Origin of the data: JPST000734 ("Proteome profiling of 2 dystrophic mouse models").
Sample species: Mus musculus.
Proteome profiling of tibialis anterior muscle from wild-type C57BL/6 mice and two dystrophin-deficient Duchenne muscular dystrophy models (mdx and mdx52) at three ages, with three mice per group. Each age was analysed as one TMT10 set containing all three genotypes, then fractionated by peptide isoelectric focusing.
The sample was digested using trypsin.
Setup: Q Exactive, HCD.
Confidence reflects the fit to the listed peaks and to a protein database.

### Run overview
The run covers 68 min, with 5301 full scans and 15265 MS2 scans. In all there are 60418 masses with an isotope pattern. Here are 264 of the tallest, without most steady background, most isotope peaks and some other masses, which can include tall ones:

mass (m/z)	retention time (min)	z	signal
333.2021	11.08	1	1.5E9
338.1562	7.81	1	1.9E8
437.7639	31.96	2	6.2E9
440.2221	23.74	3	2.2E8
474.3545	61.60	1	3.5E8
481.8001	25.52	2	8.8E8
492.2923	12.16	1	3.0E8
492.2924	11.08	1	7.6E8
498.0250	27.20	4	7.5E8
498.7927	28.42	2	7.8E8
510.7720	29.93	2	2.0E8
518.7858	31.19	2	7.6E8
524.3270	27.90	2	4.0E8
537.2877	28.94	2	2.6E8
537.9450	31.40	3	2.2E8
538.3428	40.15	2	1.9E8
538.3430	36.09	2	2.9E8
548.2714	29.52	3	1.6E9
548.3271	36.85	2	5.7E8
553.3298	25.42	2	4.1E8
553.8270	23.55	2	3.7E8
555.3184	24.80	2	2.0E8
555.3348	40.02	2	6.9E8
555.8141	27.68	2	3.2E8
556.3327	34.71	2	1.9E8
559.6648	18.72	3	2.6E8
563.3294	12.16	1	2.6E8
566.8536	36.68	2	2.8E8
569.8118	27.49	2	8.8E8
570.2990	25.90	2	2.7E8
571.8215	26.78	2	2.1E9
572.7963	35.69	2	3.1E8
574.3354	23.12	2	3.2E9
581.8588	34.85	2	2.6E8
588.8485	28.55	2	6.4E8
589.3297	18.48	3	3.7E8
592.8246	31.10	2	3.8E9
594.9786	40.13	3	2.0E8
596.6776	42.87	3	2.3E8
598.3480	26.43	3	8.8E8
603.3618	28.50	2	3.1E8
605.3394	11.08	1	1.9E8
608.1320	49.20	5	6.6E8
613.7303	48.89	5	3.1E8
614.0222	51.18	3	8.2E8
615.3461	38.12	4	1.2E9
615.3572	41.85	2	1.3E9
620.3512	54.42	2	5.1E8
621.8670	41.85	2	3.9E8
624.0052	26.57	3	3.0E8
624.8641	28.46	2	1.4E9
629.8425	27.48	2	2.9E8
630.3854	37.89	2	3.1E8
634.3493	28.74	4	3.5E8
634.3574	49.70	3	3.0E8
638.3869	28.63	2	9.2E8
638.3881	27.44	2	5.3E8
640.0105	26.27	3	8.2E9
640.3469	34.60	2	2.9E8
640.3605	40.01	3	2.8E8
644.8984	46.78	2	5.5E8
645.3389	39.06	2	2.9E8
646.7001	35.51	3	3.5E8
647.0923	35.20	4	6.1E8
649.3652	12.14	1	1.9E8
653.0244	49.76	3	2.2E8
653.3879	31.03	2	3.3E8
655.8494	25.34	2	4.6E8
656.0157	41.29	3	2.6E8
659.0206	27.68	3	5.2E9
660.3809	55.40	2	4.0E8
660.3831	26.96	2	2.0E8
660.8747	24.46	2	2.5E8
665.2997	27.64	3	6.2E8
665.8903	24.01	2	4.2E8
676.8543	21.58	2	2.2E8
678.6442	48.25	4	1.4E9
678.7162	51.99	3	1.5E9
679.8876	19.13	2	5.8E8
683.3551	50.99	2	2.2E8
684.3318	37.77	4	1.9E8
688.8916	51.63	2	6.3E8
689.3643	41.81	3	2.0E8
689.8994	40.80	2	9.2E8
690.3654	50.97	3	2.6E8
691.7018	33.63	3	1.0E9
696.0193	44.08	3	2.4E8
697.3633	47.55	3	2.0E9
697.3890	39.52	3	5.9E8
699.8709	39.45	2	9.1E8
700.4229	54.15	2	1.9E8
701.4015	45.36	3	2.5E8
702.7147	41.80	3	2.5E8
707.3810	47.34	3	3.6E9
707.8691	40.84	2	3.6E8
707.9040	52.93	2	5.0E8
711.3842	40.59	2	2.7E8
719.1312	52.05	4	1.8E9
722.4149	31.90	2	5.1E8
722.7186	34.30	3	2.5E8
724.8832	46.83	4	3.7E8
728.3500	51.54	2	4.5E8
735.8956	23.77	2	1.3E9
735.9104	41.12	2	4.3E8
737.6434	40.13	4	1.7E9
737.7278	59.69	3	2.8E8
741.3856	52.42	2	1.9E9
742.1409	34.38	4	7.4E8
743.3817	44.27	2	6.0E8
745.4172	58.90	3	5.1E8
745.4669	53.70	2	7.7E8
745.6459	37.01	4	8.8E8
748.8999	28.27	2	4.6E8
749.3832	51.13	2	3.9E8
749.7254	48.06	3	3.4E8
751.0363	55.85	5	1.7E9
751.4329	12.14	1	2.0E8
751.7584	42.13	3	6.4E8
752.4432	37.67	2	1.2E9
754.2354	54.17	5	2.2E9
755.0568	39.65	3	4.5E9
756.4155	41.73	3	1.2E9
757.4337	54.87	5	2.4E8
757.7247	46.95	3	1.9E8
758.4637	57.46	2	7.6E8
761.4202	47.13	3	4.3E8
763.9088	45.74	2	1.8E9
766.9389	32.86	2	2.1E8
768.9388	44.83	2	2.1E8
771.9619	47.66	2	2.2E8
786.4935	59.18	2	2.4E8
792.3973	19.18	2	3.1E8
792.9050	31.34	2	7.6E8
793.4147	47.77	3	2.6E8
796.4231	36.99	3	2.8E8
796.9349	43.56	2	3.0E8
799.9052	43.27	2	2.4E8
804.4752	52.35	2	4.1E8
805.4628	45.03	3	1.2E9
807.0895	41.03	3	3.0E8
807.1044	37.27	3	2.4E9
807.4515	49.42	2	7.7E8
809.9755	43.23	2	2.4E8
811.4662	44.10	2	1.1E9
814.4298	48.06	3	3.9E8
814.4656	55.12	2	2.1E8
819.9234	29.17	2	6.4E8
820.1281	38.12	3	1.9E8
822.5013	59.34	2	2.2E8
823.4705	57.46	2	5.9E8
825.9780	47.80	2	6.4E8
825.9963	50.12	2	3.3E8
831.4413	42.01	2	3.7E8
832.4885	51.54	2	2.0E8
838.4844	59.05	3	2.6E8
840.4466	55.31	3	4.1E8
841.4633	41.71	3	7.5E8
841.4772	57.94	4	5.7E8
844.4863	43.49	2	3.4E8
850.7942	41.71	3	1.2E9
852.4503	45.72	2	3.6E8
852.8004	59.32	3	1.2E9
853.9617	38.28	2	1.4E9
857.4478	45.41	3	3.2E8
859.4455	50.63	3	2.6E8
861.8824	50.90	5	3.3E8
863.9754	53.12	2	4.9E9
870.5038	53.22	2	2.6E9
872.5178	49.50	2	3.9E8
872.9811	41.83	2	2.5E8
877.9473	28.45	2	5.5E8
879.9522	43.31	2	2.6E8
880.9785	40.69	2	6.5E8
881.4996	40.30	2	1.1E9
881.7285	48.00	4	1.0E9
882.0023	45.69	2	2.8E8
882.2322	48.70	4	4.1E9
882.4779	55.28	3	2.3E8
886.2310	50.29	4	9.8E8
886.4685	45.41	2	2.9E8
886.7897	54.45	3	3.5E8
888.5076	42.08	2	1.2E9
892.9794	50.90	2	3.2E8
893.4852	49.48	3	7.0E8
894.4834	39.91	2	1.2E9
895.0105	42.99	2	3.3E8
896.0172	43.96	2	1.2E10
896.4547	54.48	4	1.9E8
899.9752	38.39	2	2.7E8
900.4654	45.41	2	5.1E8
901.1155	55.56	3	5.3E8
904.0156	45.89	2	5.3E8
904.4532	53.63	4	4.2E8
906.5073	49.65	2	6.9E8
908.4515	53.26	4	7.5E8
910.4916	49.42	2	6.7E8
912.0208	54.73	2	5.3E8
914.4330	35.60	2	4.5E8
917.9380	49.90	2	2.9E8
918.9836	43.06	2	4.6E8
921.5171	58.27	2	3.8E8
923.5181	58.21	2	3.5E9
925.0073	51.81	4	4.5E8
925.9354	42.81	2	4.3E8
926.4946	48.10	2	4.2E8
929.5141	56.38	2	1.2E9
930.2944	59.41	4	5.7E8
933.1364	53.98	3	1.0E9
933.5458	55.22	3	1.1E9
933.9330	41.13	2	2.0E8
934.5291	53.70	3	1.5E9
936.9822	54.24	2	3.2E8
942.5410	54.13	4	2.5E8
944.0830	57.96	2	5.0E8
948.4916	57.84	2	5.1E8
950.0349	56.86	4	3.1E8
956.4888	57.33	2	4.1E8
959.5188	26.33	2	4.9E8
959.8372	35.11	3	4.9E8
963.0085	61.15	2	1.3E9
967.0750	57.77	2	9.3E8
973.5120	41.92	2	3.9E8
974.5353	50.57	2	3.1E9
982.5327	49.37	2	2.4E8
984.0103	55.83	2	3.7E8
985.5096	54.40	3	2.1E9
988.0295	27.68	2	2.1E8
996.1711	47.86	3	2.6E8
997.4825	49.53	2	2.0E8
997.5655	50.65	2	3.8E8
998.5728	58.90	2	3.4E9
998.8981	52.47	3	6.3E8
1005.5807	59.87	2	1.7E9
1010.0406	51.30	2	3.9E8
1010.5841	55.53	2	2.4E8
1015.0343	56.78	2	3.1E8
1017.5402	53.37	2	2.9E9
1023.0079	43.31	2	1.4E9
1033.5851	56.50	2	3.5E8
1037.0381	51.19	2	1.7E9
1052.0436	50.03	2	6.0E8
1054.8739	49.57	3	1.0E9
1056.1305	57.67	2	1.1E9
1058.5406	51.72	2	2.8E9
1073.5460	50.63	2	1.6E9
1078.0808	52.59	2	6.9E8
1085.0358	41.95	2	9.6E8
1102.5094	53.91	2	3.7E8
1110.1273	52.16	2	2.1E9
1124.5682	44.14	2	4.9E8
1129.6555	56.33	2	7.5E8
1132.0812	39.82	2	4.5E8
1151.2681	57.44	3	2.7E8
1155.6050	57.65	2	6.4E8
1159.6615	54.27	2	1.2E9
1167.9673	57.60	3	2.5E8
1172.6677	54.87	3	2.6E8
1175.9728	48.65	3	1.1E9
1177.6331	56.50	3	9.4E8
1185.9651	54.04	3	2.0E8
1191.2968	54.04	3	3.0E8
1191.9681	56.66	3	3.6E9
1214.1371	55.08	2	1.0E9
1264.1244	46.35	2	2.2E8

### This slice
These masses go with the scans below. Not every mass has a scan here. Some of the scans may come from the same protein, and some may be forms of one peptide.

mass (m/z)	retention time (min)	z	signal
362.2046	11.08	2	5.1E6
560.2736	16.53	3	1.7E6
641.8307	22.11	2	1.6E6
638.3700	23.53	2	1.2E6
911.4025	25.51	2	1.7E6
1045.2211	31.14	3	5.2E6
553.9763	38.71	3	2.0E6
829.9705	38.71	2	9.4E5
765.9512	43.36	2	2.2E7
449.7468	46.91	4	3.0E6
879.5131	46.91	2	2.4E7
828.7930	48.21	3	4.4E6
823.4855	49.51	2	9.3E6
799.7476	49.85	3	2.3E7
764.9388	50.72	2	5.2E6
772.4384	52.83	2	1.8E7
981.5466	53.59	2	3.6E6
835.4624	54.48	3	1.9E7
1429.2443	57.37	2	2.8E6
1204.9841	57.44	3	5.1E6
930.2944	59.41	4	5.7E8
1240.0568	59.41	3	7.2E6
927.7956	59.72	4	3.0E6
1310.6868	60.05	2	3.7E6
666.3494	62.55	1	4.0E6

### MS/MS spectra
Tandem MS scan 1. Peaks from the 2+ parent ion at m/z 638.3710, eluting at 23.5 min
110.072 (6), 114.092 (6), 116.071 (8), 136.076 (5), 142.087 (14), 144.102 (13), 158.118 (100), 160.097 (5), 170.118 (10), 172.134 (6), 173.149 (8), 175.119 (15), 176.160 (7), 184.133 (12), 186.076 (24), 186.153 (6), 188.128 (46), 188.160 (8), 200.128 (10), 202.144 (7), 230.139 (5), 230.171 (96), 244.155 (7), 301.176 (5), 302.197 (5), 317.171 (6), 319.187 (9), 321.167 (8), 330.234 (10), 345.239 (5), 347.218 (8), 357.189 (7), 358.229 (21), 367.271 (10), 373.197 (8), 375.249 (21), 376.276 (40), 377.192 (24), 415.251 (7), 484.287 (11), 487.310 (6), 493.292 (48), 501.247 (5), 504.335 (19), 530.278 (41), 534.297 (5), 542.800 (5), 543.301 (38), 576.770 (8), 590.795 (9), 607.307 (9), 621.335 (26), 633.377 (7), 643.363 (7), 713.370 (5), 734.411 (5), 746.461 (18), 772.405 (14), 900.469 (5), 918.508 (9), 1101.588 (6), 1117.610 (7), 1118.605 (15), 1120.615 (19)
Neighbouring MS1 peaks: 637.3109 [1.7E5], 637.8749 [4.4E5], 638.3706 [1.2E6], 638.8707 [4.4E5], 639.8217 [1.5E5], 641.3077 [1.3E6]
Matched peaks: cleaved tag at 230.17, a1+ at 330.23, b1+ at 358.23, y1+ at 376.28, b2+ at 415.25, y2-NH3+ at 487.31, y2+ at 504.34, b3+ at 530.28, y3+ at 633.38, b4+ at 643.36, y4+ at 746.46, b5+ at 772.41, b6+ at 900.47, y6+ at 918.51
Sequence: [TMT6plex]-QGDLEQK[TMT6plex], 99%

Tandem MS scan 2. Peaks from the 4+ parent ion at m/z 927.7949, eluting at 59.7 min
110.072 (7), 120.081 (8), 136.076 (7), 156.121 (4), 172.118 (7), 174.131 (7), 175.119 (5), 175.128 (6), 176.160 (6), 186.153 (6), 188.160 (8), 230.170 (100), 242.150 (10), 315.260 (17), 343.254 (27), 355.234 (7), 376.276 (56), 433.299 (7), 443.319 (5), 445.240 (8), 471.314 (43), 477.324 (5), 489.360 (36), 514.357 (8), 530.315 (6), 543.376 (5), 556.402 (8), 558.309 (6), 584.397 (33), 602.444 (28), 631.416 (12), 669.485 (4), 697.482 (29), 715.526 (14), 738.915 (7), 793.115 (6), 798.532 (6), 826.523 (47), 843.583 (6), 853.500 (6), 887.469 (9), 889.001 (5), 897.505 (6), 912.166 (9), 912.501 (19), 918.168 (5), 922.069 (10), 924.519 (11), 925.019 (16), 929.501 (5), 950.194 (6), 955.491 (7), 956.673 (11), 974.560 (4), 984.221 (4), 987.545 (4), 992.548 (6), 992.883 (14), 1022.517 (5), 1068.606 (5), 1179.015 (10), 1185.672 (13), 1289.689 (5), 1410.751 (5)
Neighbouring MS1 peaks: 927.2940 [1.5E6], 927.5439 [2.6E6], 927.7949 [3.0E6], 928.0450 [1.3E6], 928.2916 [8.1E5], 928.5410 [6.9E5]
Matched peaks: F immonium at 120.08, cleaved tag at 230.17, internal-QL at 242.15, a1+ at 315.26, b1+ at 343.25, internal-QLL at 355.23, y1+ at 376.28, a2+ at 443.32, b2+ at 471.31, y2+ at 489.36, internal-GK[TMT6plex]D at 530.32, a3+ at 556.40, b3+ at 584.40, y3+ at 602.44, a4+ at 669.49, b4+ at 697.48, y4+ at 715.53, a5+ at 798.53, b5+ at 826.52, y5+ at 843.58, b17+++ at 918.17, y12++ at 922.07, y6+ at 956.67, b8+ at 1185.67
Sequence: [TMT6plex]-LQLLEPFDK[TMT6plex]WDGK[TMT6plex]DLEDLQILIK[TMT6plex] with a sodium ion in place of a proton (+21.982 Da) (unlocalised), 90%

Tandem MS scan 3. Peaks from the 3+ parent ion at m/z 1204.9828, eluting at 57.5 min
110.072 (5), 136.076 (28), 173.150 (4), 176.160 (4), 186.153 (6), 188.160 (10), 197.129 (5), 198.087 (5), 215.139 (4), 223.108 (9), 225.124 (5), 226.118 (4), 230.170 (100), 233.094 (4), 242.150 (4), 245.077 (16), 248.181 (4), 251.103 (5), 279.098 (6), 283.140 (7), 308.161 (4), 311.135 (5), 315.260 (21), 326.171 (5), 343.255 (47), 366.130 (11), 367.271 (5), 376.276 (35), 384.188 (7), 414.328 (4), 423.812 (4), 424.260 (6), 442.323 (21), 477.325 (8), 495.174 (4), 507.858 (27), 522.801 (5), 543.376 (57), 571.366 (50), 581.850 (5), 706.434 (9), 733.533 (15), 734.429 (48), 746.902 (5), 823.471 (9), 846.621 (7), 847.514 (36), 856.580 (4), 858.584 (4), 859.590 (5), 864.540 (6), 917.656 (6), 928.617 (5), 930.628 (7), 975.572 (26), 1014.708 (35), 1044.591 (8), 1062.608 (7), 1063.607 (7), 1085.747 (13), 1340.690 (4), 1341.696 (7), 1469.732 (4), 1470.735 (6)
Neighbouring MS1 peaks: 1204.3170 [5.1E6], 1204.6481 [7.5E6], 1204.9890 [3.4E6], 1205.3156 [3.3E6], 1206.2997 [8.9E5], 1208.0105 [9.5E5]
Matched peaks: internal-IT-H2O at 197.13, internal-IT at 215.14, cleaved tag at 230.17, internal-LQ at 242.15, internal-DE at 245.08, a1+ at 315.26, b1+ at 343.26, y2++ at 367.27, y1+ at 376.28, a2+ at 414.33, y3++ at 423.81, b2+ at 442.32, y5++ at 507.86, y6++ at 543.38, b3+ at 571.37, y2+ at 733.53, y3+ at 846.62, y4+ at 917.66, y5+ at 1014.71, y6+ at 1085.75
Sequence: [TMT6plex]-IVEFLQSFDEITAM[Oxidation]TGDGVNDAPALK[TMT6plex]K[TMT6plex], 90%

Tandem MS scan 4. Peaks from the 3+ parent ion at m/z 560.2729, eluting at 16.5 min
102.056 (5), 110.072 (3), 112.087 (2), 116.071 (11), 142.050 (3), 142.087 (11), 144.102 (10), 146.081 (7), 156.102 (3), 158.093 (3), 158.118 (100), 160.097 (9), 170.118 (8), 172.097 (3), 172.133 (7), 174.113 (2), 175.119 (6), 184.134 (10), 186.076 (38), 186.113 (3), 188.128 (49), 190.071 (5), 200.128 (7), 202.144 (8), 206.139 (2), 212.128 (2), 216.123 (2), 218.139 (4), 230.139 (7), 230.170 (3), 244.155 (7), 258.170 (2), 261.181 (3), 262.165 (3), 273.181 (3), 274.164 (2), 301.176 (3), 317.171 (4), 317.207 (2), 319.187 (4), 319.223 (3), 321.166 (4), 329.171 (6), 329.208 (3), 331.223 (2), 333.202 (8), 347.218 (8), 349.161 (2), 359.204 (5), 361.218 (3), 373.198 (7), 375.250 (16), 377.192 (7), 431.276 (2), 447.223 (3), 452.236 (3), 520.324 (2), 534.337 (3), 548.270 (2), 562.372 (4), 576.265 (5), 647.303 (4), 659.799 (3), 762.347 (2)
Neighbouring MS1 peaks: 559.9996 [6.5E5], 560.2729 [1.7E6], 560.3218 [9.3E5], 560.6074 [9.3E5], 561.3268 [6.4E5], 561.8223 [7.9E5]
Matched peaks: E immonium at 102.06, R-NH3 immonium at 112.09, y1-NH3+ at 158.09, y1+ at 175.12, cleaved tag at 230.17, y6++ at 359.20, y3+ at 361.22, b2+ at 447.22, y8++ at 452.24, a3+ at 548.27, b3+ at 576.27, b4+ at 647.30, b10++ at 659.80
Sequence: [TMT6plex]-GC[Carbamidomethyl]EAEADRAEVSR, 90%

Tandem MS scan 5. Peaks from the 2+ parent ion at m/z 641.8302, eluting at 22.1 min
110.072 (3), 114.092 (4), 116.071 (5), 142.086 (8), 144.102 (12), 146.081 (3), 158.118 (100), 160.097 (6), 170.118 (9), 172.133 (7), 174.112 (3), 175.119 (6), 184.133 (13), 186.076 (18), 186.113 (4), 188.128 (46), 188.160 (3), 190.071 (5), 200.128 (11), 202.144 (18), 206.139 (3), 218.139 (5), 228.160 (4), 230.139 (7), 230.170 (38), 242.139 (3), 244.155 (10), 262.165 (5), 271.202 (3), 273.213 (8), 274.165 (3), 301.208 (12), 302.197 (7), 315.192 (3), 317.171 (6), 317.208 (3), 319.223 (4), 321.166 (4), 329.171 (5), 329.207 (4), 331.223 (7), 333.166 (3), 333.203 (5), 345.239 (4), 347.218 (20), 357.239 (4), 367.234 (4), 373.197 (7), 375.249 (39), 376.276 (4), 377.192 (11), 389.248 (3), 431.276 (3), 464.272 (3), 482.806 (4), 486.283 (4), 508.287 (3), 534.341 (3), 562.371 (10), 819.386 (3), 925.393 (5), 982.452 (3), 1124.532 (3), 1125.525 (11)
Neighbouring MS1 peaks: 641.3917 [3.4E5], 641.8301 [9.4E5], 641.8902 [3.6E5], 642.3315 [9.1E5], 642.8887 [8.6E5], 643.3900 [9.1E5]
Matched peaks: nothing assigned
Sequence: not identified

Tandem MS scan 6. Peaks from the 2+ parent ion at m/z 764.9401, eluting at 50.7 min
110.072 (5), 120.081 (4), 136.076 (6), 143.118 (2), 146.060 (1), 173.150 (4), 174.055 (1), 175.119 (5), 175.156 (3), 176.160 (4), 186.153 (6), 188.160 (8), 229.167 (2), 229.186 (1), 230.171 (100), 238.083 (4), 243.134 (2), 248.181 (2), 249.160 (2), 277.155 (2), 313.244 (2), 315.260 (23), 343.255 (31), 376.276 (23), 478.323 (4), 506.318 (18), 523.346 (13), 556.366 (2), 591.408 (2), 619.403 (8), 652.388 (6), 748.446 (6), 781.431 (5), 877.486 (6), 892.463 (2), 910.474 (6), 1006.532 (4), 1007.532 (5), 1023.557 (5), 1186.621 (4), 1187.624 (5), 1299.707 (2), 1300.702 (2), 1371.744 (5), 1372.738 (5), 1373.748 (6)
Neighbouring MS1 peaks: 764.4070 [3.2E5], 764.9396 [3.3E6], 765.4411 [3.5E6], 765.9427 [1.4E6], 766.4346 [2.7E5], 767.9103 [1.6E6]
Matched peaks: F immonium at 120.08, Y immonium at 136.08, cleaved tag at 230.17, internal-LE at 243.13, internal-YL-CO at 249.16, internal-YL at 277.16, a1+ at 315.26, b1+ at 343.26, y1+ at 376.28, a2+ at 478.32, b2+ at 506.32, y2+ at 523.35, a3+ at 591.41, b3+ at 619.40, y3+ at 652.39, b4+ at 748.45, y4+ at 781.43, b5+ at 877.49, y5-H2O+ at 892.46, y5+ at 910.47, b6+ at 1006.53, b6+ isotope at 1007.53, y6+ at 1023.56, y7+ at 1186.62, y7+ isotope at 1187.62
Sequence: [TMT6plex]-IYLEEEFK[TMT6plex], 99%

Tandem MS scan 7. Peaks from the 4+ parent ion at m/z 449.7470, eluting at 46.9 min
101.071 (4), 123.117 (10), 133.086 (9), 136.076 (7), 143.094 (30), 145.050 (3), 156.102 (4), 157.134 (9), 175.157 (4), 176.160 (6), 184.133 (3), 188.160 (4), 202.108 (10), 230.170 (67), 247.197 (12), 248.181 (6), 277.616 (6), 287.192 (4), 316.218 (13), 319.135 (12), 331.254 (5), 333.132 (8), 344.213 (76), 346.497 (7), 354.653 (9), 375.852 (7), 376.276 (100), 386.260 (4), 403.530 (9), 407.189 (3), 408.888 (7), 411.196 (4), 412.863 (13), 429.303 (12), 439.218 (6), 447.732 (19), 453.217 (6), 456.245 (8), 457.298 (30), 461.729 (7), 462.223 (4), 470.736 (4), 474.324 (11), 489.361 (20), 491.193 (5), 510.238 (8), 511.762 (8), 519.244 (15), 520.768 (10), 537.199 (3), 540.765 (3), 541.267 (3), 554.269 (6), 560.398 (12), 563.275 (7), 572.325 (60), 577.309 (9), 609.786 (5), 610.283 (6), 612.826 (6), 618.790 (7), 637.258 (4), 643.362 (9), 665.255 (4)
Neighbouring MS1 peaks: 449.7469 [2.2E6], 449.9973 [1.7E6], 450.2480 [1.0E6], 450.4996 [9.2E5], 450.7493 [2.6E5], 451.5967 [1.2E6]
Matched peaks: Q immonium at 101.07, cleaved tag at 230.17, a1+ at 316.22, b1+ at 344.21, y1+ at 376.28, a2+ at 429.30, b2+ at 457.30, y2+ at 489.36, y7-H2O++ at 511.76, y7++ at 520.77, y3+ at 560.40, b3+ at 572.33, y8++ at 577.31, y9++ at 612.83, b4+ at 643.36
Sequence: [TMT6plex]-NLDALENAQAIK[TMT6plex] + a calcium ion in place of two protons (+37.947 Da) (site open), 90%

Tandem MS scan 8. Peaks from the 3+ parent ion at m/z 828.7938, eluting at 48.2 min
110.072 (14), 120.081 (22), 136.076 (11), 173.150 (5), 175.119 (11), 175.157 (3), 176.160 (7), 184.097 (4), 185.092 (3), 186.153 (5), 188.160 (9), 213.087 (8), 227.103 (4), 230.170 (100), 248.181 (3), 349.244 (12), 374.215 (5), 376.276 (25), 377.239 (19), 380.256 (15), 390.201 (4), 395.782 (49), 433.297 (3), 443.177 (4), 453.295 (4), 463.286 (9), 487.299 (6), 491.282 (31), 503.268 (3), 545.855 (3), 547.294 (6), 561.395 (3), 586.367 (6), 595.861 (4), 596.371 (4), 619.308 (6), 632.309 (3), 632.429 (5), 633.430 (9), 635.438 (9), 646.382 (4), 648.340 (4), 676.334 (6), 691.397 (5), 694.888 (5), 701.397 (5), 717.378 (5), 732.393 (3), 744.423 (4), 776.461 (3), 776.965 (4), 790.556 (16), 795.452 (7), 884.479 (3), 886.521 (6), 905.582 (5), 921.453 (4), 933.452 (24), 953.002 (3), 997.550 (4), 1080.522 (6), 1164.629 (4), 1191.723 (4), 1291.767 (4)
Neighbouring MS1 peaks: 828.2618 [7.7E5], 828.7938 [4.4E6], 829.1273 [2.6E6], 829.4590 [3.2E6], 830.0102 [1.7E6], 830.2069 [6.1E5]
Matched peaks: F immonium at 120.08, internal-PE at 227.10, cleaved tag at 230.17, a1+ at 349.24, y1+ at 376.28, b1+ at 377.24, y3++ at 395.78, internal-PETD at 443.18, y4++ at 453.30, a2+ at 463.29, b2+ at 491.28, y6++ at 595.86, y7++ at 646.38, b4+ at 717.38, y9++ at 776.46, y9++ isotope at 776.97, y3+ at 790.56, y4+ at 905.58, b6+ at 933.45, y13++ at 997.55, b7+ at 1080.52, y7+ at 1291.77
Sequence: [TMT6plex]-FNPETDFLTGK[Succinyl]DGK[TMT6plex]K[TMT6plex], 85%

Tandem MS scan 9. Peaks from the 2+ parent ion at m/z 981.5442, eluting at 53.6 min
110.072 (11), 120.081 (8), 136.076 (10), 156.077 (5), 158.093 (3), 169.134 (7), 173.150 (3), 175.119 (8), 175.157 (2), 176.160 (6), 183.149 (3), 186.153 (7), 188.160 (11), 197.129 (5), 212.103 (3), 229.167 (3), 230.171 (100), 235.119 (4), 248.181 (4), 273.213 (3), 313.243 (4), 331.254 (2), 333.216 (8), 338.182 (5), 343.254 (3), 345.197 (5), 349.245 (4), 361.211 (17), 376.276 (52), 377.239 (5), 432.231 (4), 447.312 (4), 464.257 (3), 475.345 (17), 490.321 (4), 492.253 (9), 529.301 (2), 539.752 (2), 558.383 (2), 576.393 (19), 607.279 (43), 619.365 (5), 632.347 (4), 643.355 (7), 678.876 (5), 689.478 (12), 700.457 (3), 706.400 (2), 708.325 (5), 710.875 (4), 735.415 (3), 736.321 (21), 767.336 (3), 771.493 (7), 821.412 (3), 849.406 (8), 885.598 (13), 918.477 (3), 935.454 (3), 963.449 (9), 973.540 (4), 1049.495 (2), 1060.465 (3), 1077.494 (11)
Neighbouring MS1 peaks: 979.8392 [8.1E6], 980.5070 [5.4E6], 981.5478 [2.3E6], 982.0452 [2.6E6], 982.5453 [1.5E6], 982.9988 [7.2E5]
Matched peaks: internal-PV-CO at 169.13, internal-PV at 197.13, internal-NP at 212.10, cleaved tag at 230.17, a1+ at 333.22, b1+ at 361.21, y1+ at 376.28, a2+ at 464.26, y2+ at 475.35, b2+ at 492.25, y3-H2O+ at 558.38, y3+ at 576.39, b3+ at 607.28, y4+ at 689.48, a4+ at 708.33, b4+ at 736.32, a5+ at 821.41, b5+ at 849.41, y6+ at 885.60, a6+ at 935.45, b6+ at 963.45, a7+ at 1049.50, b7-NH3+ at 1060.47, b7+ at 1077.49
Sequence: [TMT6plex]-MMDEINNPVLTVK[TMT6plex], 99%

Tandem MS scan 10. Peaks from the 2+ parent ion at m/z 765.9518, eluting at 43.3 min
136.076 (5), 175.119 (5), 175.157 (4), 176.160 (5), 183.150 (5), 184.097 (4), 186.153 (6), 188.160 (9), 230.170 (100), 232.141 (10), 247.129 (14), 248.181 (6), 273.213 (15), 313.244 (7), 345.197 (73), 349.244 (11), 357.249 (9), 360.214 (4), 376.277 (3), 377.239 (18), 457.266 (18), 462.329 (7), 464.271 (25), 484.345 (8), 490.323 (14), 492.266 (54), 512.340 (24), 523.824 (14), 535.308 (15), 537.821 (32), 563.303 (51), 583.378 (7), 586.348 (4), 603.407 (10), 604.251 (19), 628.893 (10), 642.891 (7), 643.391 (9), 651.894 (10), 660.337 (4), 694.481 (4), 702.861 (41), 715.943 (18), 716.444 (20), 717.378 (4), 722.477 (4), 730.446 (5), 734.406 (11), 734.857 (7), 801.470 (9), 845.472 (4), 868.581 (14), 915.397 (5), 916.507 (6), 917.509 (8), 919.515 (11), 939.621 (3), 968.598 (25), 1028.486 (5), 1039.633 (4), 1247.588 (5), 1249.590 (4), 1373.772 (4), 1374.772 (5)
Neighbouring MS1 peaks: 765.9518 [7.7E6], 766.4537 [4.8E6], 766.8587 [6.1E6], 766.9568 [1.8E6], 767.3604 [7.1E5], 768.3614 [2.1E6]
Matched peaks: cleaved tag at 230.17, b1+ at 345.20, y1+ at 376.28, a2+ at 464.27, b2+ at 492.27, a3+ at 535.31, b3+ at 563.30, b5+ at 717.38, y6+ at 968.60, y7+ at 1039.63
Sequence: [TMT6plex]-DFAPGK[Succinyl]PLK[TMT6plex], 60%

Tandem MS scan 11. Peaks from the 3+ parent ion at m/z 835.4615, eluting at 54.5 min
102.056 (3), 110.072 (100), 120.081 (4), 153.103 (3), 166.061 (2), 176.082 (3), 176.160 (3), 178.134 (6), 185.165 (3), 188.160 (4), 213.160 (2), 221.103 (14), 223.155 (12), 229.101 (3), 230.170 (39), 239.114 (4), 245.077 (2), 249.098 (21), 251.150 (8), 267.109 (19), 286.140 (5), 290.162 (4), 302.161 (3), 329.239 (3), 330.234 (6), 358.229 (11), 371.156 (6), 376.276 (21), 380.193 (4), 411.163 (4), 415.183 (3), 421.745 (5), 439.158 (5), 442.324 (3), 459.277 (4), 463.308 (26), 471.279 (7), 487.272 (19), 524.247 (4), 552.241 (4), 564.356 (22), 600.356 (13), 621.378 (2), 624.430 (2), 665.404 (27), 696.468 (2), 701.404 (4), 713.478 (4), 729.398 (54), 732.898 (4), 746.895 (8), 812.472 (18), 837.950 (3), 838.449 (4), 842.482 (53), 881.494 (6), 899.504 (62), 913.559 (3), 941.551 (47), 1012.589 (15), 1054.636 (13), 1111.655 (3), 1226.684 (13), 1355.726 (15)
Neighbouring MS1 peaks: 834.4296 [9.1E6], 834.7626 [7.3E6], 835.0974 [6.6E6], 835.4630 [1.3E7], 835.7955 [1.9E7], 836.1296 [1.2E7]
Matched peaks: E immonium at 102.06, H immonium at 110.07, F immonium at 120.08, internal-IV-CO at 185.17, internal-IV at 213.16, y2-H2O++ at 223.16, cleaved tag at 230.17, internal-EH-CO at 239.11, internal-DE at 245.08, internal-EH-H2O at 249.10, internal-HI at 251.15, internal-EH at 267.11, internal-IGD at 286.14, a1+ at 330.23, b1+ at 358.23, y1+ at 376.28, internal-EHI at 380.19, internal-IGDE at 415.18, internal-GDEH at 439.16, a2+ at 459.28, y2+ at 463.31, b2+ at 487.27, y3+ at 564.36, b3+ at 600.36, y4+ at 665.40, a4+ at 701.40, b4+ at 729.40, b11++ at 746.90, y5+ at 812.47, b13-H2O++ at 837.95, b13-H2O++ isotope at 838.45, b5+ at 842.48, y6-H2O+ at 881.49, y6+ at 899.50, a6+ at 913.56, b6+ at 941.55, y7+ at 1012.59, b7+ at 1054.64, b8+ at 1111.66, b9+ at 1226.68, b10+ at 1355.73
Sequence: [TMT6plex]-QELEIVIGDEHISFTTSK[TMT6plex], 99%

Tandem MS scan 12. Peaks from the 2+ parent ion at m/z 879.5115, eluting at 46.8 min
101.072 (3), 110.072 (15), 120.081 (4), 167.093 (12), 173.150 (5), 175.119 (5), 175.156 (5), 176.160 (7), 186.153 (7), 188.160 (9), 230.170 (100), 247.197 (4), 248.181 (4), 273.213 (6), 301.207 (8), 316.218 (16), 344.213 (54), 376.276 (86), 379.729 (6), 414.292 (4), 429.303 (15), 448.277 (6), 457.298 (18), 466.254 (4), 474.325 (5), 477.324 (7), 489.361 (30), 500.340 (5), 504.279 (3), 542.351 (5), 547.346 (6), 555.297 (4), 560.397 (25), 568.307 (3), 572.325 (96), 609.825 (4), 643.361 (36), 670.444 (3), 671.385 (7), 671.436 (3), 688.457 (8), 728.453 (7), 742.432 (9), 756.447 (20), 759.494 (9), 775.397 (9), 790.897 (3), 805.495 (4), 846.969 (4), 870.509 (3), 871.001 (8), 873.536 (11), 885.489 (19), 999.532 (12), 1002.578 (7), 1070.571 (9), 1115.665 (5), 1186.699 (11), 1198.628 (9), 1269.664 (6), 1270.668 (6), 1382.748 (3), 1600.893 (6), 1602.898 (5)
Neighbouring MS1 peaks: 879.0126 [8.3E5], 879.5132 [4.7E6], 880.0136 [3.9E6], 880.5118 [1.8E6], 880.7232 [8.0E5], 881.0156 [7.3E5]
Compared with scan 7, the neutral mass is about 37.95 Da lighter. Recurring here: that scan's b1+, b2+, b3+, b4+, y1+, y2+ and y3+.
Matched peaks: Q immonium at 101.07, cleaved tag at 230.17, a1+ at 316.22, b1+ at 344.21, y1+ at 376.28, a2+ at 429.30, b2+ at 457.30, y2+ at 489.36, b3-NH3+ at 555.30, y3+ at 560.40, b3+ at 572.33, b4+ at 643.36, y4-H2O+ at 670.44, y4-NH3+ at 671.44, y4+ at 688.46, a5+ at 728.45, b5+ at 756.45, y5+ at 759.49, precursor-H2O++ at 870.51, precursor-NH3++ at 871.00, y6+ at 873.54, b6+ at 885.49, b7+ at 999.53, y7+ at 1002.58, b8+ at 1070.57, y8+ at 1115.67, y9+ at 1186.70, b9+ at 1198.63, b10+ at 1269.66, b10+ isotope at 1270.67, b11+ at 1382.75
Sequence: [TMT6plex]-NLDALENAQAIK[TMT6plex], 99%

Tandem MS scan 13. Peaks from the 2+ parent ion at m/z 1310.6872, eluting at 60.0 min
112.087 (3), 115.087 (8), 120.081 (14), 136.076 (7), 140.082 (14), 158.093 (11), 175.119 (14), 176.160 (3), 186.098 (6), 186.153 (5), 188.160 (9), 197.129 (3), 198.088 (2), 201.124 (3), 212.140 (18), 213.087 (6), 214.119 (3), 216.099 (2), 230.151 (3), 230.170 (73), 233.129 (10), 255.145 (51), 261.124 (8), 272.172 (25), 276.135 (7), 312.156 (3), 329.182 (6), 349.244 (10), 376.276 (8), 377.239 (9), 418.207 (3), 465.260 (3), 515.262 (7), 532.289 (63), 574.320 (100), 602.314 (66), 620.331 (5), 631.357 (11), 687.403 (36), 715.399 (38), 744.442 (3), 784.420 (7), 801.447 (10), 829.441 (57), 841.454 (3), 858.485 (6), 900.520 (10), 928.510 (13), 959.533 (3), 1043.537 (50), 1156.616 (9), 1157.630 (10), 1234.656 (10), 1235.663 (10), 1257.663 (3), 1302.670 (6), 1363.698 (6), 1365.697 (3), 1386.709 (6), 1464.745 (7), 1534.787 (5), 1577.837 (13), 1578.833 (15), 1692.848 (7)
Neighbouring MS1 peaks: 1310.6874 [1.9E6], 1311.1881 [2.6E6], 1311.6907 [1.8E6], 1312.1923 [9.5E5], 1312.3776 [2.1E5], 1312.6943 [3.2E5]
Matched peaks: R-NH3 immonium at 112.09, F immonium at 120.08, Y immonium at 136.08, y1-NH3+ at 158.09, y1+ at 175.12, internal-VP at 197.13, internal-TN-H2O at 198.09, internal-NV at 214.12, internal-TN at 216.10, cleaved tag at 230.17, internal-PY-CO at 233.13, y2-NH3+ at 255.15, internal-PY at 261.12, y2+ at 272.17, internal-FQ at 276.14, internal-TNL at 329.18, a1+ at 349.24, b1+ at 377.24, y3-NH3+ at 418.21, y4-NH3+ at 515.26, y4+ at 532.29, a4+ at 574.32, b4+ at 602.31, y5+ at 631.36, a5+ at 687.40, b5+ at 715.40, y6+ at 744.44, a6+ at 801.45, b6+ at 829.44, y7-NH3+ at 841.45, y7+ at 858.49, a7+ at 900.52, b7+ at 928.51, y8+ at 959.53, b8+ at 1043.54, b9+ at 1156.62, b9+ isotope at 1157.63, y10+ at 1234.66, y10+ isotope at 1235.66, b10+ at 1257.66, y11+ at 1363.70, b11+ at 1386.71, y12+ at 1464.75, y13+ at 1577.84, y13+ isotope at 1578.83, y14+ at 1692.85
Sequence: [TMT6plex]-FD[Dehydrated]GALNVDLTEFQTNLVPYPR, 85%

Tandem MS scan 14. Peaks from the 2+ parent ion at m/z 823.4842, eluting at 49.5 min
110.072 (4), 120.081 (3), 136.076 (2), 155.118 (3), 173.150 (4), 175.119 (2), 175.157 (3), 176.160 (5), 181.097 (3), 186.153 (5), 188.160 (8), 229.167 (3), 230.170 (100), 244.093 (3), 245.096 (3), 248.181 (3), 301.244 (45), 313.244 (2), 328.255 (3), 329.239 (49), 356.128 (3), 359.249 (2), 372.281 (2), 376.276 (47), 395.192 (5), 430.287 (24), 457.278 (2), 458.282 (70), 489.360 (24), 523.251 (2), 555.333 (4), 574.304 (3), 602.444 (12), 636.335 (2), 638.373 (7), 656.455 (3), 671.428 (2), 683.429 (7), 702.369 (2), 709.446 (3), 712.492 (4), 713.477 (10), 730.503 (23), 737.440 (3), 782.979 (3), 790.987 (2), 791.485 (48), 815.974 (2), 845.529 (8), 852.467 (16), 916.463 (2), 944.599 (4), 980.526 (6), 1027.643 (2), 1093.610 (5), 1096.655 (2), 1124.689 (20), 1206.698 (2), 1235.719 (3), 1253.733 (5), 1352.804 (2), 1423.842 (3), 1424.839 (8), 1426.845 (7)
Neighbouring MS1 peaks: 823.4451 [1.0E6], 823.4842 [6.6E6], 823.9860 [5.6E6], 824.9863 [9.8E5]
Matched peaks: cleaved tag at 230.17, internal-DQ at 244.09, internal-PM[Oxidation] at 245.10, a1+ at 301.24, b1+ at 329.24, y1-NH3+ at 359.25, y1+ at 376.28, a2+ at 430.29, b2+ at 458.28, y2+ at 489.36, b3+ at 555.33, y3+ at 602.44, b4-CH4SO+ at 638.37, b4+ at 702.37, y4-H2O+ at 712.49, y4-NH3+ at 713.48, y4+ at 730.50, b5-CH4SO+ at 737.44, precursor-CH4SO++ at 791.49, y5+ at 845.53, b6-CH4SO+ at 852.47, b6+ at 916.46, y6+ at 944.60, b7-CH4SO+ at 980.53, b8-CH4SO+ at 1093.61, y8-CH4SO+ at 1124.69, b9-CH4SO+ at 1206.70, y9-CH4SO+ at 1253.73
Sequence: [TMT6plex]-VEPM[Oxidation]VDQLLK[TMT6plex], 99%

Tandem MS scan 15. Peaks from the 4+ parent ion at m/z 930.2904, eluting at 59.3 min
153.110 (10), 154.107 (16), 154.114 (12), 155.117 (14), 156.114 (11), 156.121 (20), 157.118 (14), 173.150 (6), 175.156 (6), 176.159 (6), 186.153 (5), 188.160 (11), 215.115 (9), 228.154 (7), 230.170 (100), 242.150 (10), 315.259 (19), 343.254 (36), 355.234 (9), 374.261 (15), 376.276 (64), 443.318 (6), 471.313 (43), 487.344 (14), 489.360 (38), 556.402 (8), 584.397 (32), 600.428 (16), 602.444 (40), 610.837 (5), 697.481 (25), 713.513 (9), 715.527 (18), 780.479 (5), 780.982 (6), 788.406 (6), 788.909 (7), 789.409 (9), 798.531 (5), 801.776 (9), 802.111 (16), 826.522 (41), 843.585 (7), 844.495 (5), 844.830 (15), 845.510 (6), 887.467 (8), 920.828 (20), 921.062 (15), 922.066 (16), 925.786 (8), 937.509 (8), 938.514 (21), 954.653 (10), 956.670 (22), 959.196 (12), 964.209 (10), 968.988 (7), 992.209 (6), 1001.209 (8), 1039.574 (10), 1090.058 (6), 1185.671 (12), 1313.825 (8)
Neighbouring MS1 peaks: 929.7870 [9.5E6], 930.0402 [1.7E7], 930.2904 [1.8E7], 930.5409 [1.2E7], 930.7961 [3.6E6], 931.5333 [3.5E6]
Relative to scan 2, this peptide measures about 9.98 Da heavier. The peaks in common include scan 2's b8+, y1+, y2+, y3+, y4+, y5+, y6+ and y12++.
Matched peaks: cleaved tag at 230.17, internal-QL at 242.15, a1+ at 315.26, b1+ at 343.25, internal-QLL at 355.23, y1+ at 376.28, a2+ at 443.32, b2+ at 471.31, y2+ at 489.36, a3+ at 556.40, b3+ at 584.40, y3+ at 602.44, b4+ at 697.48, y4+ at 715.53, a5+ at 798.53, b5+ at 826.52, y5+ at 843.59, y12++ at 922.07, precursor-H2O++++ at 925.79, b11++ at 938.51, y6+ at 956.67, b18+++ at 959.20, b20+++ at 1039.57, b8+ at 1185.67, y9+ at 1313.83
Sequence: [TMT6plex]-LQLLEPFDK[TMT6plex]W[Dioxidation]DGK[TMT6plex]DLEDLQILIK[TMT6plex], 85%

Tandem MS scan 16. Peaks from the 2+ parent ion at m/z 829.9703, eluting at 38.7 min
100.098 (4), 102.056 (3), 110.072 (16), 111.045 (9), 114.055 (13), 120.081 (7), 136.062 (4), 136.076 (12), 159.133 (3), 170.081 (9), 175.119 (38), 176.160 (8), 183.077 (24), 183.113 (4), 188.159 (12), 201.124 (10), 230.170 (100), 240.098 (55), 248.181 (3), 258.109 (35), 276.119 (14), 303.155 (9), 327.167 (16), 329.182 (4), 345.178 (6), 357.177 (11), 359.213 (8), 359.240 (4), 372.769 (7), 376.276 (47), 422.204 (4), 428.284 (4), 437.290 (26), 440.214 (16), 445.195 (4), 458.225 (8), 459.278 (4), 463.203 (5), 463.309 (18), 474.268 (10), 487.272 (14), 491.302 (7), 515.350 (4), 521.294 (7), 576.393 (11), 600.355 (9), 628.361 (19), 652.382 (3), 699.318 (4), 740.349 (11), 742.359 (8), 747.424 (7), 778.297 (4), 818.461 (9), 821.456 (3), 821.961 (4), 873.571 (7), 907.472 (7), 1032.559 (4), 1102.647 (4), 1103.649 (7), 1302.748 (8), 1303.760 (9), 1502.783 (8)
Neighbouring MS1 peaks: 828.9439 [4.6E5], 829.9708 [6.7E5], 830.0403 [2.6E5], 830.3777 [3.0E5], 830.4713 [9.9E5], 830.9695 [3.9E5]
Matched peaks: E immonium at 102.06, H immonium at 110.07, F immonium at 120.08, cleaved tag at 230.17, b1+ at 359.21, y1+ at 376.28, a2+ at 459.28, b2+ at 487.27, y2+ at 491.30, b3+ at 600.36, y3+ at 628.36, b4+ at 747.42, b5+ at 818.46, precursor-NH3++ at 821.46, precursor-NH3++ isotope at 821.96
Sequence: [TMT6plex]-EQLFAVNHDK[TMT6plex], 90%

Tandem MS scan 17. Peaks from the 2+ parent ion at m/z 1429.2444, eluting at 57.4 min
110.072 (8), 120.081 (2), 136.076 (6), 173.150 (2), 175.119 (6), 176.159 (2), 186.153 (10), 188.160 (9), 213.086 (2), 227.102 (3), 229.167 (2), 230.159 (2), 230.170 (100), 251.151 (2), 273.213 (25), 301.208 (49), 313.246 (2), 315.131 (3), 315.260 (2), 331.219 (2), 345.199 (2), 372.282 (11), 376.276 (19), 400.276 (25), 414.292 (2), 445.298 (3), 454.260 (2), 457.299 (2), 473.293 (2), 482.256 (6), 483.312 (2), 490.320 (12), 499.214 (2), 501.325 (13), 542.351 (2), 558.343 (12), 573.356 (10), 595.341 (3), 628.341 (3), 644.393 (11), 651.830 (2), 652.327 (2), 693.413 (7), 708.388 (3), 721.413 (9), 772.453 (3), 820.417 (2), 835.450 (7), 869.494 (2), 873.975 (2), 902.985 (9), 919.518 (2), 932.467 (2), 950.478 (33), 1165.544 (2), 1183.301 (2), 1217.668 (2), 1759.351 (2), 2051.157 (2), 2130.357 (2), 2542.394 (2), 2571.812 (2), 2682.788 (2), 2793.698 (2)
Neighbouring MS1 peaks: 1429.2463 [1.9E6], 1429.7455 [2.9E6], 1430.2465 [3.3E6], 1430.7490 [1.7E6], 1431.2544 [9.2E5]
Matched peaks: F immonium at 120.08, Y immonium at 136.08, internal-DP at 213.09, internal-PE at 227.10, cleaved tag at 230.17, a1+ at 273.21, b1+ at 301.21, a2+ at 372.28, y1+ at 376.28, b2+ at 400.28, y2-NH3+ at 473.29, b3-H2O+ at 483.31, y2+ at 490.32, internal-PETGN at 499.21, b3+ at 501.33, b4+ at 558.34, y3-CH4SO+ at 573.36, y4-CH4SO+ at 644.39, a5+ at 693.41, y4+ at 708.39, b5+ at 721.41, y5-CH4SO+ at 772.45, b6+ at 835.45, y6-CH4SO+ at 919.52, b7-H2O+ at 932.47, b7+ at 950.48
Sequence: [TMT6plex]-AVTGYNDPETGNIISLFQAM[Oxidation]NK[TMT6plex], 90%

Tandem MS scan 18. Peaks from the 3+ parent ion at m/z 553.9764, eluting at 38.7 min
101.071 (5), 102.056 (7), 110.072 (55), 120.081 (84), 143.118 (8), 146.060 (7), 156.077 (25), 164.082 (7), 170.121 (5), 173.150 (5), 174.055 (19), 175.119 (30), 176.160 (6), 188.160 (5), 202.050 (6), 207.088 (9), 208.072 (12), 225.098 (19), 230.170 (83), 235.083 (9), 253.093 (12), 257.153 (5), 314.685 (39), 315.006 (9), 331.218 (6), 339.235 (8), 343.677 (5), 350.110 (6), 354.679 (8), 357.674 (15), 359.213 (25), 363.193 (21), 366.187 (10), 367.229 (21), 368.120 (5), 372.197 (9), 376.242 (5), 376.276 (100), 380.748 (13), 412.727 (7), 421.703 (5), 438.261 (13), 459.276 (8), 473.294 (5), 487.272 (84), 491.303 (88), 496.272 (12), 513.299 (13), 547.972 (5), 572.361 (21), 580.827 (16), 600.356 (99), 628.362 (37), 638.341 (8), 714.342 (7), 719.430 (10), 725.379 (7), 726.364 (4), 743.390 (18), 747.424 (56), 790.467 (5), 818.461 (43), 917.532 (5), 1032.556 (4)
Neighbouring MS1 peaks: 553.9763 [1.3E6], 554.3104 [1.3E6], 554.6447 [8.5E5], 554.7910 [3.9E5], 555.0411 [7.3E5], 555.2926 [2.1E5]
Against scan 16, the neutral mass is about 0.98 Da heavier. The peaks in common include scan 16's b1+, b2+, b3+, b4+, b5+, y1+, y2+ and y3+.
Matched peaks: Q immonium at 101.07, E immonium at 102.06, H immonium at 110.07, F immonium at 120.08, internal-N[Deamidated]H-CO at 225.10, cleaved tag at 230.17, internal-N[Deamidated]H at 253.09, y3++ at 314.69, a1+ at 331.22, b1+ at 359.21, y4-H2O++ at 363.19, internal-N[Deamidated]HD at 368.12, y4++ at 372.20, y1+ at 376.28, y5-H2O++ at 412.73, a2+ at 459.28, y2-H2O+ at 473.29, b2+ at 487.27, y2+ at 491.30, precursor-H2O+++ at 547.97, a3+ at 572.36, b3+ at 600.36, y3+ at 628.36, a4+ at 719.43, y4-H2O+ at 725.38, y4-NH3+ at 726.36, y4+ at 743.39, b4+ at 747.42, a5+ at 790.47, b5+ at 818.46, b6+ at 917.53, b7+ at 1032.56
Sequence: [TMT6plex]-EQLFAVN[Deamidated]HDK[TMT6plex], 99%

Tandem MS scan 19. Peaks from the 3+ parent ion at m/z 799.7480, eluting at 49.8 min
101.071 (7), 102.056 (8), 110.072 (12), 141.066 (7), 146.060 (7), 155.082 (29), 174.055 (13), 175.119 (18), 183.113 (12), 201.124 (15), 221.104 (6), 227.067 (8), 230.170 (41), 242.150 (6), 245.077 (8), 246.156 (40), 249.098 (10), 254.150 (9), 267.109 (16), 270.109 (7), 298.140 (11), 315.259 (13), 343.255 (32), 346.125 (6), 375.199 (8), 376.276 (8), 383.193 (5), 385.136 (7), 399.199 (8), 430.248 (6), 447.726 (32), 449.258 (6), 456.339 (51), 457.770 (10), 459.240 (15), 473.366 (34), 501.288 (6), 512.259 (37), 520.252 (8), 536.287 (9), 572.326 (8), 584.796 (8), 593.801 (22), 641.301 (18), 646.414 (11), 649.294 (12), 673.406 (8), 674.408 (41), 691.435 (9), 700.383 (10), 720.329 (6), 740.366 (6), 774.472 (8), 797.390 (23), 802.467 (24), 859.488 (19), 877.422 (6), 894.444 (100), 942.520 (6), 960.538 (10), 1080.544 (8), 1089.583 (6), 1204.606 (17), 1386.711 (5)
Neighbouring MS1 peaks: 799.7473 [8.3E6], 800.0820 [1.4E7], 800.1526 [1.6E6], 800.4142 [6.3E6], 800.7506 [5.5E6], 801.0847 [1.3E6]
Matched peaks: Q immonium at 101.07, E immonium at 102.06, H immonium at 110.07, internal-PG at 155.08, y1+ at 175.12, internal-LS-H2O at 183.11, internal-LS at 201.12, internal-ED-H2O at 227.07, cleaved tag at 230.17, internal-ED at 245.08, y2+ at 246.16, internal-EH-H2O at 249.10, internal-VPG at 254.15, internal-EH at 267.11, a1+ at 315.26, b1+ at 343.26, internal-TED at 346.13, y3+ at 375.20, internal-PGVE at 383.19, y7++ at 399.20, y8++ at 447.73, b2+ at 456.34, y4+ at 512.26, internal-PGVEH at 520.25, y5+ at 641.30, a3+ at 646.41, internal-PGVEHE at 649.29, b3+ at 674.41, y6+ at 740.37, a4+ at 774.47, y7+ at 797.39, b4+ at 802.47, b5+ at 859.49, y8-NH3+ at 877.42, y8+ at 894.44, b6-H2O+ at 942.52, b6+ at 960.54, y10+ at 1080.54, b7+ at 1089.58, b8+ at 1204.61, b10-H2O+ at 1386.71
Sequence: [TMT6plex]-ILW[Dioxidation]QGTEDLSVPGVEHEAR, 90%

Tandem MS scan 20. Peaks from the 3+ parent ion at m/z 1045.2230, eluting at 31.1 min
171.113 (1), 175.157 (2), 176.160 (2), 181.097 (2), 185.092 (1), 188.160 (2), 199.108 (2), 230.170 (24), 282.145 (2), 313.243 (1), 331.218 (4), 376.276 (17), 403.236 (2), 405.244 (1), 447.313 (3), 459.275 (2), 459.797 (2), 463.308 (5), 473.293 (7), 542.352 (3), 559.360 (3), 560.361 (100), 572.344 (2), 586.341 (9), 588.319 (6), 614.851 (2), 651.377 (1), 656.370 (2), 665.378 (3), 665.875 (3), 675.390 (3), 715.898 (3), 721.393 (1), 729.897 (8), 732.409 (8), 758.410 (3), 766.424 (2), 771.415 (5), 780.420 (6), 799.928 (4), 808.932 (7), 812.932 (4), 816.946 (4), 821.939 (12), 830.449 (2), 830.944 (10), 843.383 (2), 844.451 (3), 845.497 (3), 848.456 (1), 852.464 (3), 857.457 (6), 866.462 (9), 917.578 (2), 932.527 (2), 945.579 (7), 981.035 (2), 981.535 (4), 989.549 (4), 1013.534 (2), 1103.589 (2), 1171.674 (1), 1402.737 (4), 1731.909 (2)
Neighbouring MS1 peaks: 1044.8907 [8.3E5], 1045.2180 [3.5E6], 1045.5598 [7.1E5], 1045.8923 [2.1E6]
Matched peaks: internal-LG at 171.11, internal-PT-H2O at 181.10, internal-PS at 185.09, internal-PT at 199.11, cleaved tag at 230.17, b1+ at 331.22, y1+ at 376.28, b2+ at 459.28, y2+ at 463.31, b4++ at 473.29, y3-H2O+ at 542.35, y3+ at 560.36, b6++ at 586.34, b3+ at 588.32, b7++ at 614.85, b8-H2O++ at 656.37, b8++ at 665.38, b8++ isotope at 665.88, y4+ at 675.39, b9++ at 729.90, y5+ at 732.41, b10-H2O++ at 771.42, b10++ at 780.42, b11-H2O++ at 821.94, b11++ at 830.94, y6+ at 845.50, b12-H2O++ at 857.46, b12++ at 866.46, a4+ at 917.58, y7+ at 932.53, b4+ at 945.58, y8+ at 989.55, y9+ at 1103.59, b6+ at 1171.67, y12+ at 1402.74, b12+ at 1731.91
Sequence: [TMT6plex]-TQEK[TMT6plex]PEGTETTAPTTNGSLGDPSK[TMT6plex], 99%

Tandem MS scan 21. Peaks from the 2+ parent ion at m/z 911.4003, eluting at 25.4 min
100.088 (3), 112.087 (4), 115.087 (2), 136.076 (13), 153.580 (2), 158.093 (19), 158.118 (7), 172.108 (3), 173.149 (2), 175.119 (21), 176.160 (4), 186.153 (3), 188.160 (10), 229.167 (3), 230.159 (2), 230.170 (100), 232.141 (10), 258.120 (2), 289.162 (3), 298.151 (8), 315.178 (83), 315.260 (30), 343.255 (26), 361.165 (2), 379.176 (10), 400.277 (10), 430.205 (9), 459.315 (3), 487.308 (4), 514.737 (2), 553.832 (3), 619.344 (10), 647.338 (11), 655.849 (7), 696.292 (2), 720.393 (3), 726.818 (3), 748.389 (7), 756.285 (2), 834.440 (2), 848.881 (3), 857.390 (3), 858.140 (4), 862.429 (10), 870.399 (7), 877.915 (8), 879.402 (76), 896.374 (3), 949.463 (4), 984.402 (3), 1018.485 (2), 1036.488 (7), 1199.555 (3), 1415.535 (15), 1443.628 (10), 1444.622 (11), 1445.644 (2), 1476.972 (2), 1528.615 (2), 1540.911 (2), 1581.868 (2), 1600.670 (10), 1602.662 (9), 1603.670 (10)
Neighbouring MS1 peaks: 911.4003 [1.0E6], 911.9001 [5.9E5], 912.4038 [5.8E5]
Matched peaks: R-NH3 immonium at 112.09, Y immonium at 136.08, y1-NH3+ at 158.09, y1+ at 175.12, cleaved tag at 230.17, y2+ at 232.14, y3-CH4SO+ at 315.18, a1+ at 315.26, b1+ at 343.26, y3-H2O+ at 361.17, y3+ at 379.18, b2+ at 400.28, y4-CH4SO+ at 430.21, a3+ at 459.32, b3+ at 487.31, a4+ at 619.34, b4+ at 647.34, a5+ at 720.39, b5+ at 748.39, a6+ at 834.44, b6+ at 862.43, precursor-CH4SO++ at 879.40, y8-CH4SO+ at 896.37, b7+ at 949.46, b8-H2O+ at 1018.49, b8+ at 1036.49, b9+ at 1199.56, b11+ at 1443.63, b11+ isotope at 1444.62
Sequence: [TMT6plex]-IGSC[Carbamidomethyl]TNSSYEDM[Oxidation]GR, 99%

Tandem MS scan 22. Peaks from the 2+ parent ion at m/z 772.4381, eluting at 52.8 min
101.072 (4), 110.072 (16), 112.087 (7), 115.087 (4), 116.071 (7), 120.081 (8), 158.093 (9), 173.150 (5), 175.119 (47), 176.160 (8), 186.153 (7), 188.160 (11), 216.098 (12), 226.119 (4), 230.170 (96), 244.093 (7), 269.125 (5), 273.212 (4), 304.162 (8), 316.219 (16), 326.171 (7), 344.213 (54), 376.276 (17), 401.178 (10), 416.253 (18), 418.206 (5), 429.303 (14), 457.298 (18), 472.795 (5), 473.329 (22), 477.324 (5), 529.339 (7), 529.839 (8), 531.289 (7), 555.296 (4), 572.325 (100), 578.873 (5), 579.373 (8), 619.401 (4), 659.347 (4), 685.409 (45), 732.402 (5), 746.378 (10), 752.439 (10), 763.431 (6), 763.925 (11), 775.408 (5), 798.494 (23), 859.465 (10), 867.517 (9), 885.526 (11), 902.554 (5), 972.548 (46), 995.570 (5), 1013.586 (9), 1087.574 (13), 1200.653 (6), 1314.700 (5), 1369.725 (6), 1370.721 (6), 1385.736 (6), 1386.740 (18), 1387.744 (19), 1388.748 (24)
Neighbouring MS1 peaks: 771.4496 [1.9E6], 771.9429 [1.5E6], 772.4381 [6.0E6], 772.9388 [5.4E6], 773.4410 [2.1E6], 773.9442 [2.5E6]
Matched peaks: Q immonium at 101.07, R-NH3 immonium at 112.09, y1-NH3+ at 158.09, y1+ at 175.12, internal-SQ at 216.10, cleaved tag at 230.17, internal-NE at 244.09, y2+ at 304.16, a1+ at 316.22, b1+ at 344.21, y3-NH3+ at 401.18, y3+ at 418.21, a2+ at 429.30, b2+ at 457.30, y4+ at 531.29, b3-NH3+ at 555.30, b3+ at 572.33, y5+ at 659.35, b4+ at 685.41, y6+ at 746.38, precursor-H2O++ at 763.43, precursor-NH3++ at 763.93, b5+ at 798.49, y7+ at 859.47, b6-H2O+ at 867.52, b6+ at 885.53, y8+ at 972.55, b7-H2O+ at 995.57, b7+ at 1013.59, y9+ at 1087.57, y10+ at 1200.65
Sequence: [TMT6plex]-NLDLLSQLNER, 99%

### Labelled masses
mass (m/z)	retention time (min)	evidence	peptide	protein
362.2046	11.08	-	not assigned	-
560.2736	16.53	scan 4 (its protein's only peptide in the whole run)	[TMT6plex]-GC[Carbamidomethyl]EAEADRAEVSR	Rrp12 (rests on one peptide)
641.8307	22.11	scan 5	not assigned	-
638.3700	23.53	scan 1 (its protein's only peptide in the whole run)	[TMT6plex]-QGDLEQK[TMT6plex]	Pde7b (rests on one peptide)
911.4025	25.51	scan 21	[TMT6plex]-IGSC[Carbamidomethyl]TNSSYEDM[Oxidation]GR	Aco2
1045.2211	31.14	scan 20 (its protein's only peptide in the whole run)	[TMT6plex]-TQEK[TMT6plex]PEGTETTAPTTNGSLGDPSK[TMT6plex]	Lmcd1 (rests on one peptide)
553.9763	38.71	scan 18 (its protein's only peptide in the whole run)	[TMT6plex]-EQLFAVN[Deamidated]HDK[TMT6plex]	Pitrm1 (rests on one peptide)
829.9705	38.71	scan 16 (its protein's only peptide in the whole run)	[TMT6plex]-EQLFAVNHDK[TMT6plex]	Pitrm1 (rests on one peptide)
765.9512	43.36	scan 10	[TMT6plex]-DFAPGK[Succinyl]PLK[TMT6plex] (uncertain)	Aco2, if the peptide is right
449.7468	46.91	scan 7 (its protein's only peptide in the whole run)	[TMT6plex]-NLDALENAQAIK[TMT6plex] with a calcium ion in place of two protons (+37.947 Da); the site is not settled	Nlrx1 (rests on one peptide)
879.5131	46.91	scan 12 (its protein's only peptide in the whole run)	[TMT6plex]-NLDALENAQAIK[TMT6plex]	Nlrx1 (rests on one peptide)
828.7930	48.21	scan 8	[TMT6plex]-FNPETDFLTGK[Succinyl]DGK[TMT6plex]K[TMT6plex]	Aco2
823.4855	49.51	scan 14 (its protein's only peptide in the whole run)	[TMT6plex]-VEPM[Oxidation]VDQLLK[TMT6plex]	Iars1 (rests on one peptide)
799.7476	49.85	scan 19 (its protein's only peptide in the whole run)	[TMT6plex]-ILW[Dioxidation]QGTEDLSVPGVEHEAR	Pde6d (rests on one peptide)
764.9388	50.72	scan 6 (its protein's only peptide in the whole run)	[TMT6plex]-IYLEEEFK[TMT6plex]	Pyroxd1 (rests on one peptide)
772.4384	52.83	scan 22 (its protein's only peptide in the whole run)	[TMT6plex]-NLDLLSQLNER	Rabgef1 (rests on one peptide)
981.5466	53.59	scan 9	[TMT6plex]-MMDEINNPVLTVK[TMT6plex]	Mtco2
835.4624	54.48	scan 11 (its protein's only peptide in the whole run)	[TMT6plex]-QELEIVIGDEHISFTTSK[TMT6plex]	Magohb (or a close relative) (rests on one peptide)
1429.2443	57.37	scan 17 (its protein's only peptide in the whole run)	[TMT6plex]-AVTGYNDPETGNIISLFQAM[Oxidation]NK[TMT6plex]	Dsp (rests on one peptide)
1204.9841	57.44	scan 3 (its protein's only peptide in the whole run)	[TMT6plex]-IVEFLQSFDEITAM[Oxidation]TGDGVNDAPALK[TMT6plex]K[TMT6plex]	Atp2a2 (rests on one peptide)
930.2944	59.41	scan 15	[TMT6plex]-LQLLEPFDK[TMT6plex]W[Dioxidation]DGK[TMT6plex]DLEDLQILIK[TMT6plex]	Aco2
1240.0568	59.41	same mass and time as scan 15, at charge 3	[TMT6plex]-LQLLEPFDK[TMT6plex]W[Dioxidation]DGK[TMT6plex]DLEDLQILIK[TMT6plex]	Aco2
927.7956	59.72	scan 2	[TMT6plex]-LQLLEPFDK[TMT6plex]WDGK[TMT6plex]DLEDLQILIK[TMT6plex] with a sodium ion in place of a proton (+21.982 Da); the site is not settled	Aco2
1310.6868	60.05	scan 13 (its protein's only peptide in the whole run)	[TMT6plex]-FD[Dehydrated]GALNVDLTEFQTNLVPYPR	Tuba1a (or a close relative) (rests on one peptide)
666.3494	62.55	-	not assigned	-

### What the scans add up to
- Scans 2, 8, 15 and 21: 3 peptides of Aconitate hydratase, mitochondrial (Aco2, Q99KI0). These scans cover residues 382-395, 507-521 and 565-587 of its 780 residues. Scan 10 may belong here too.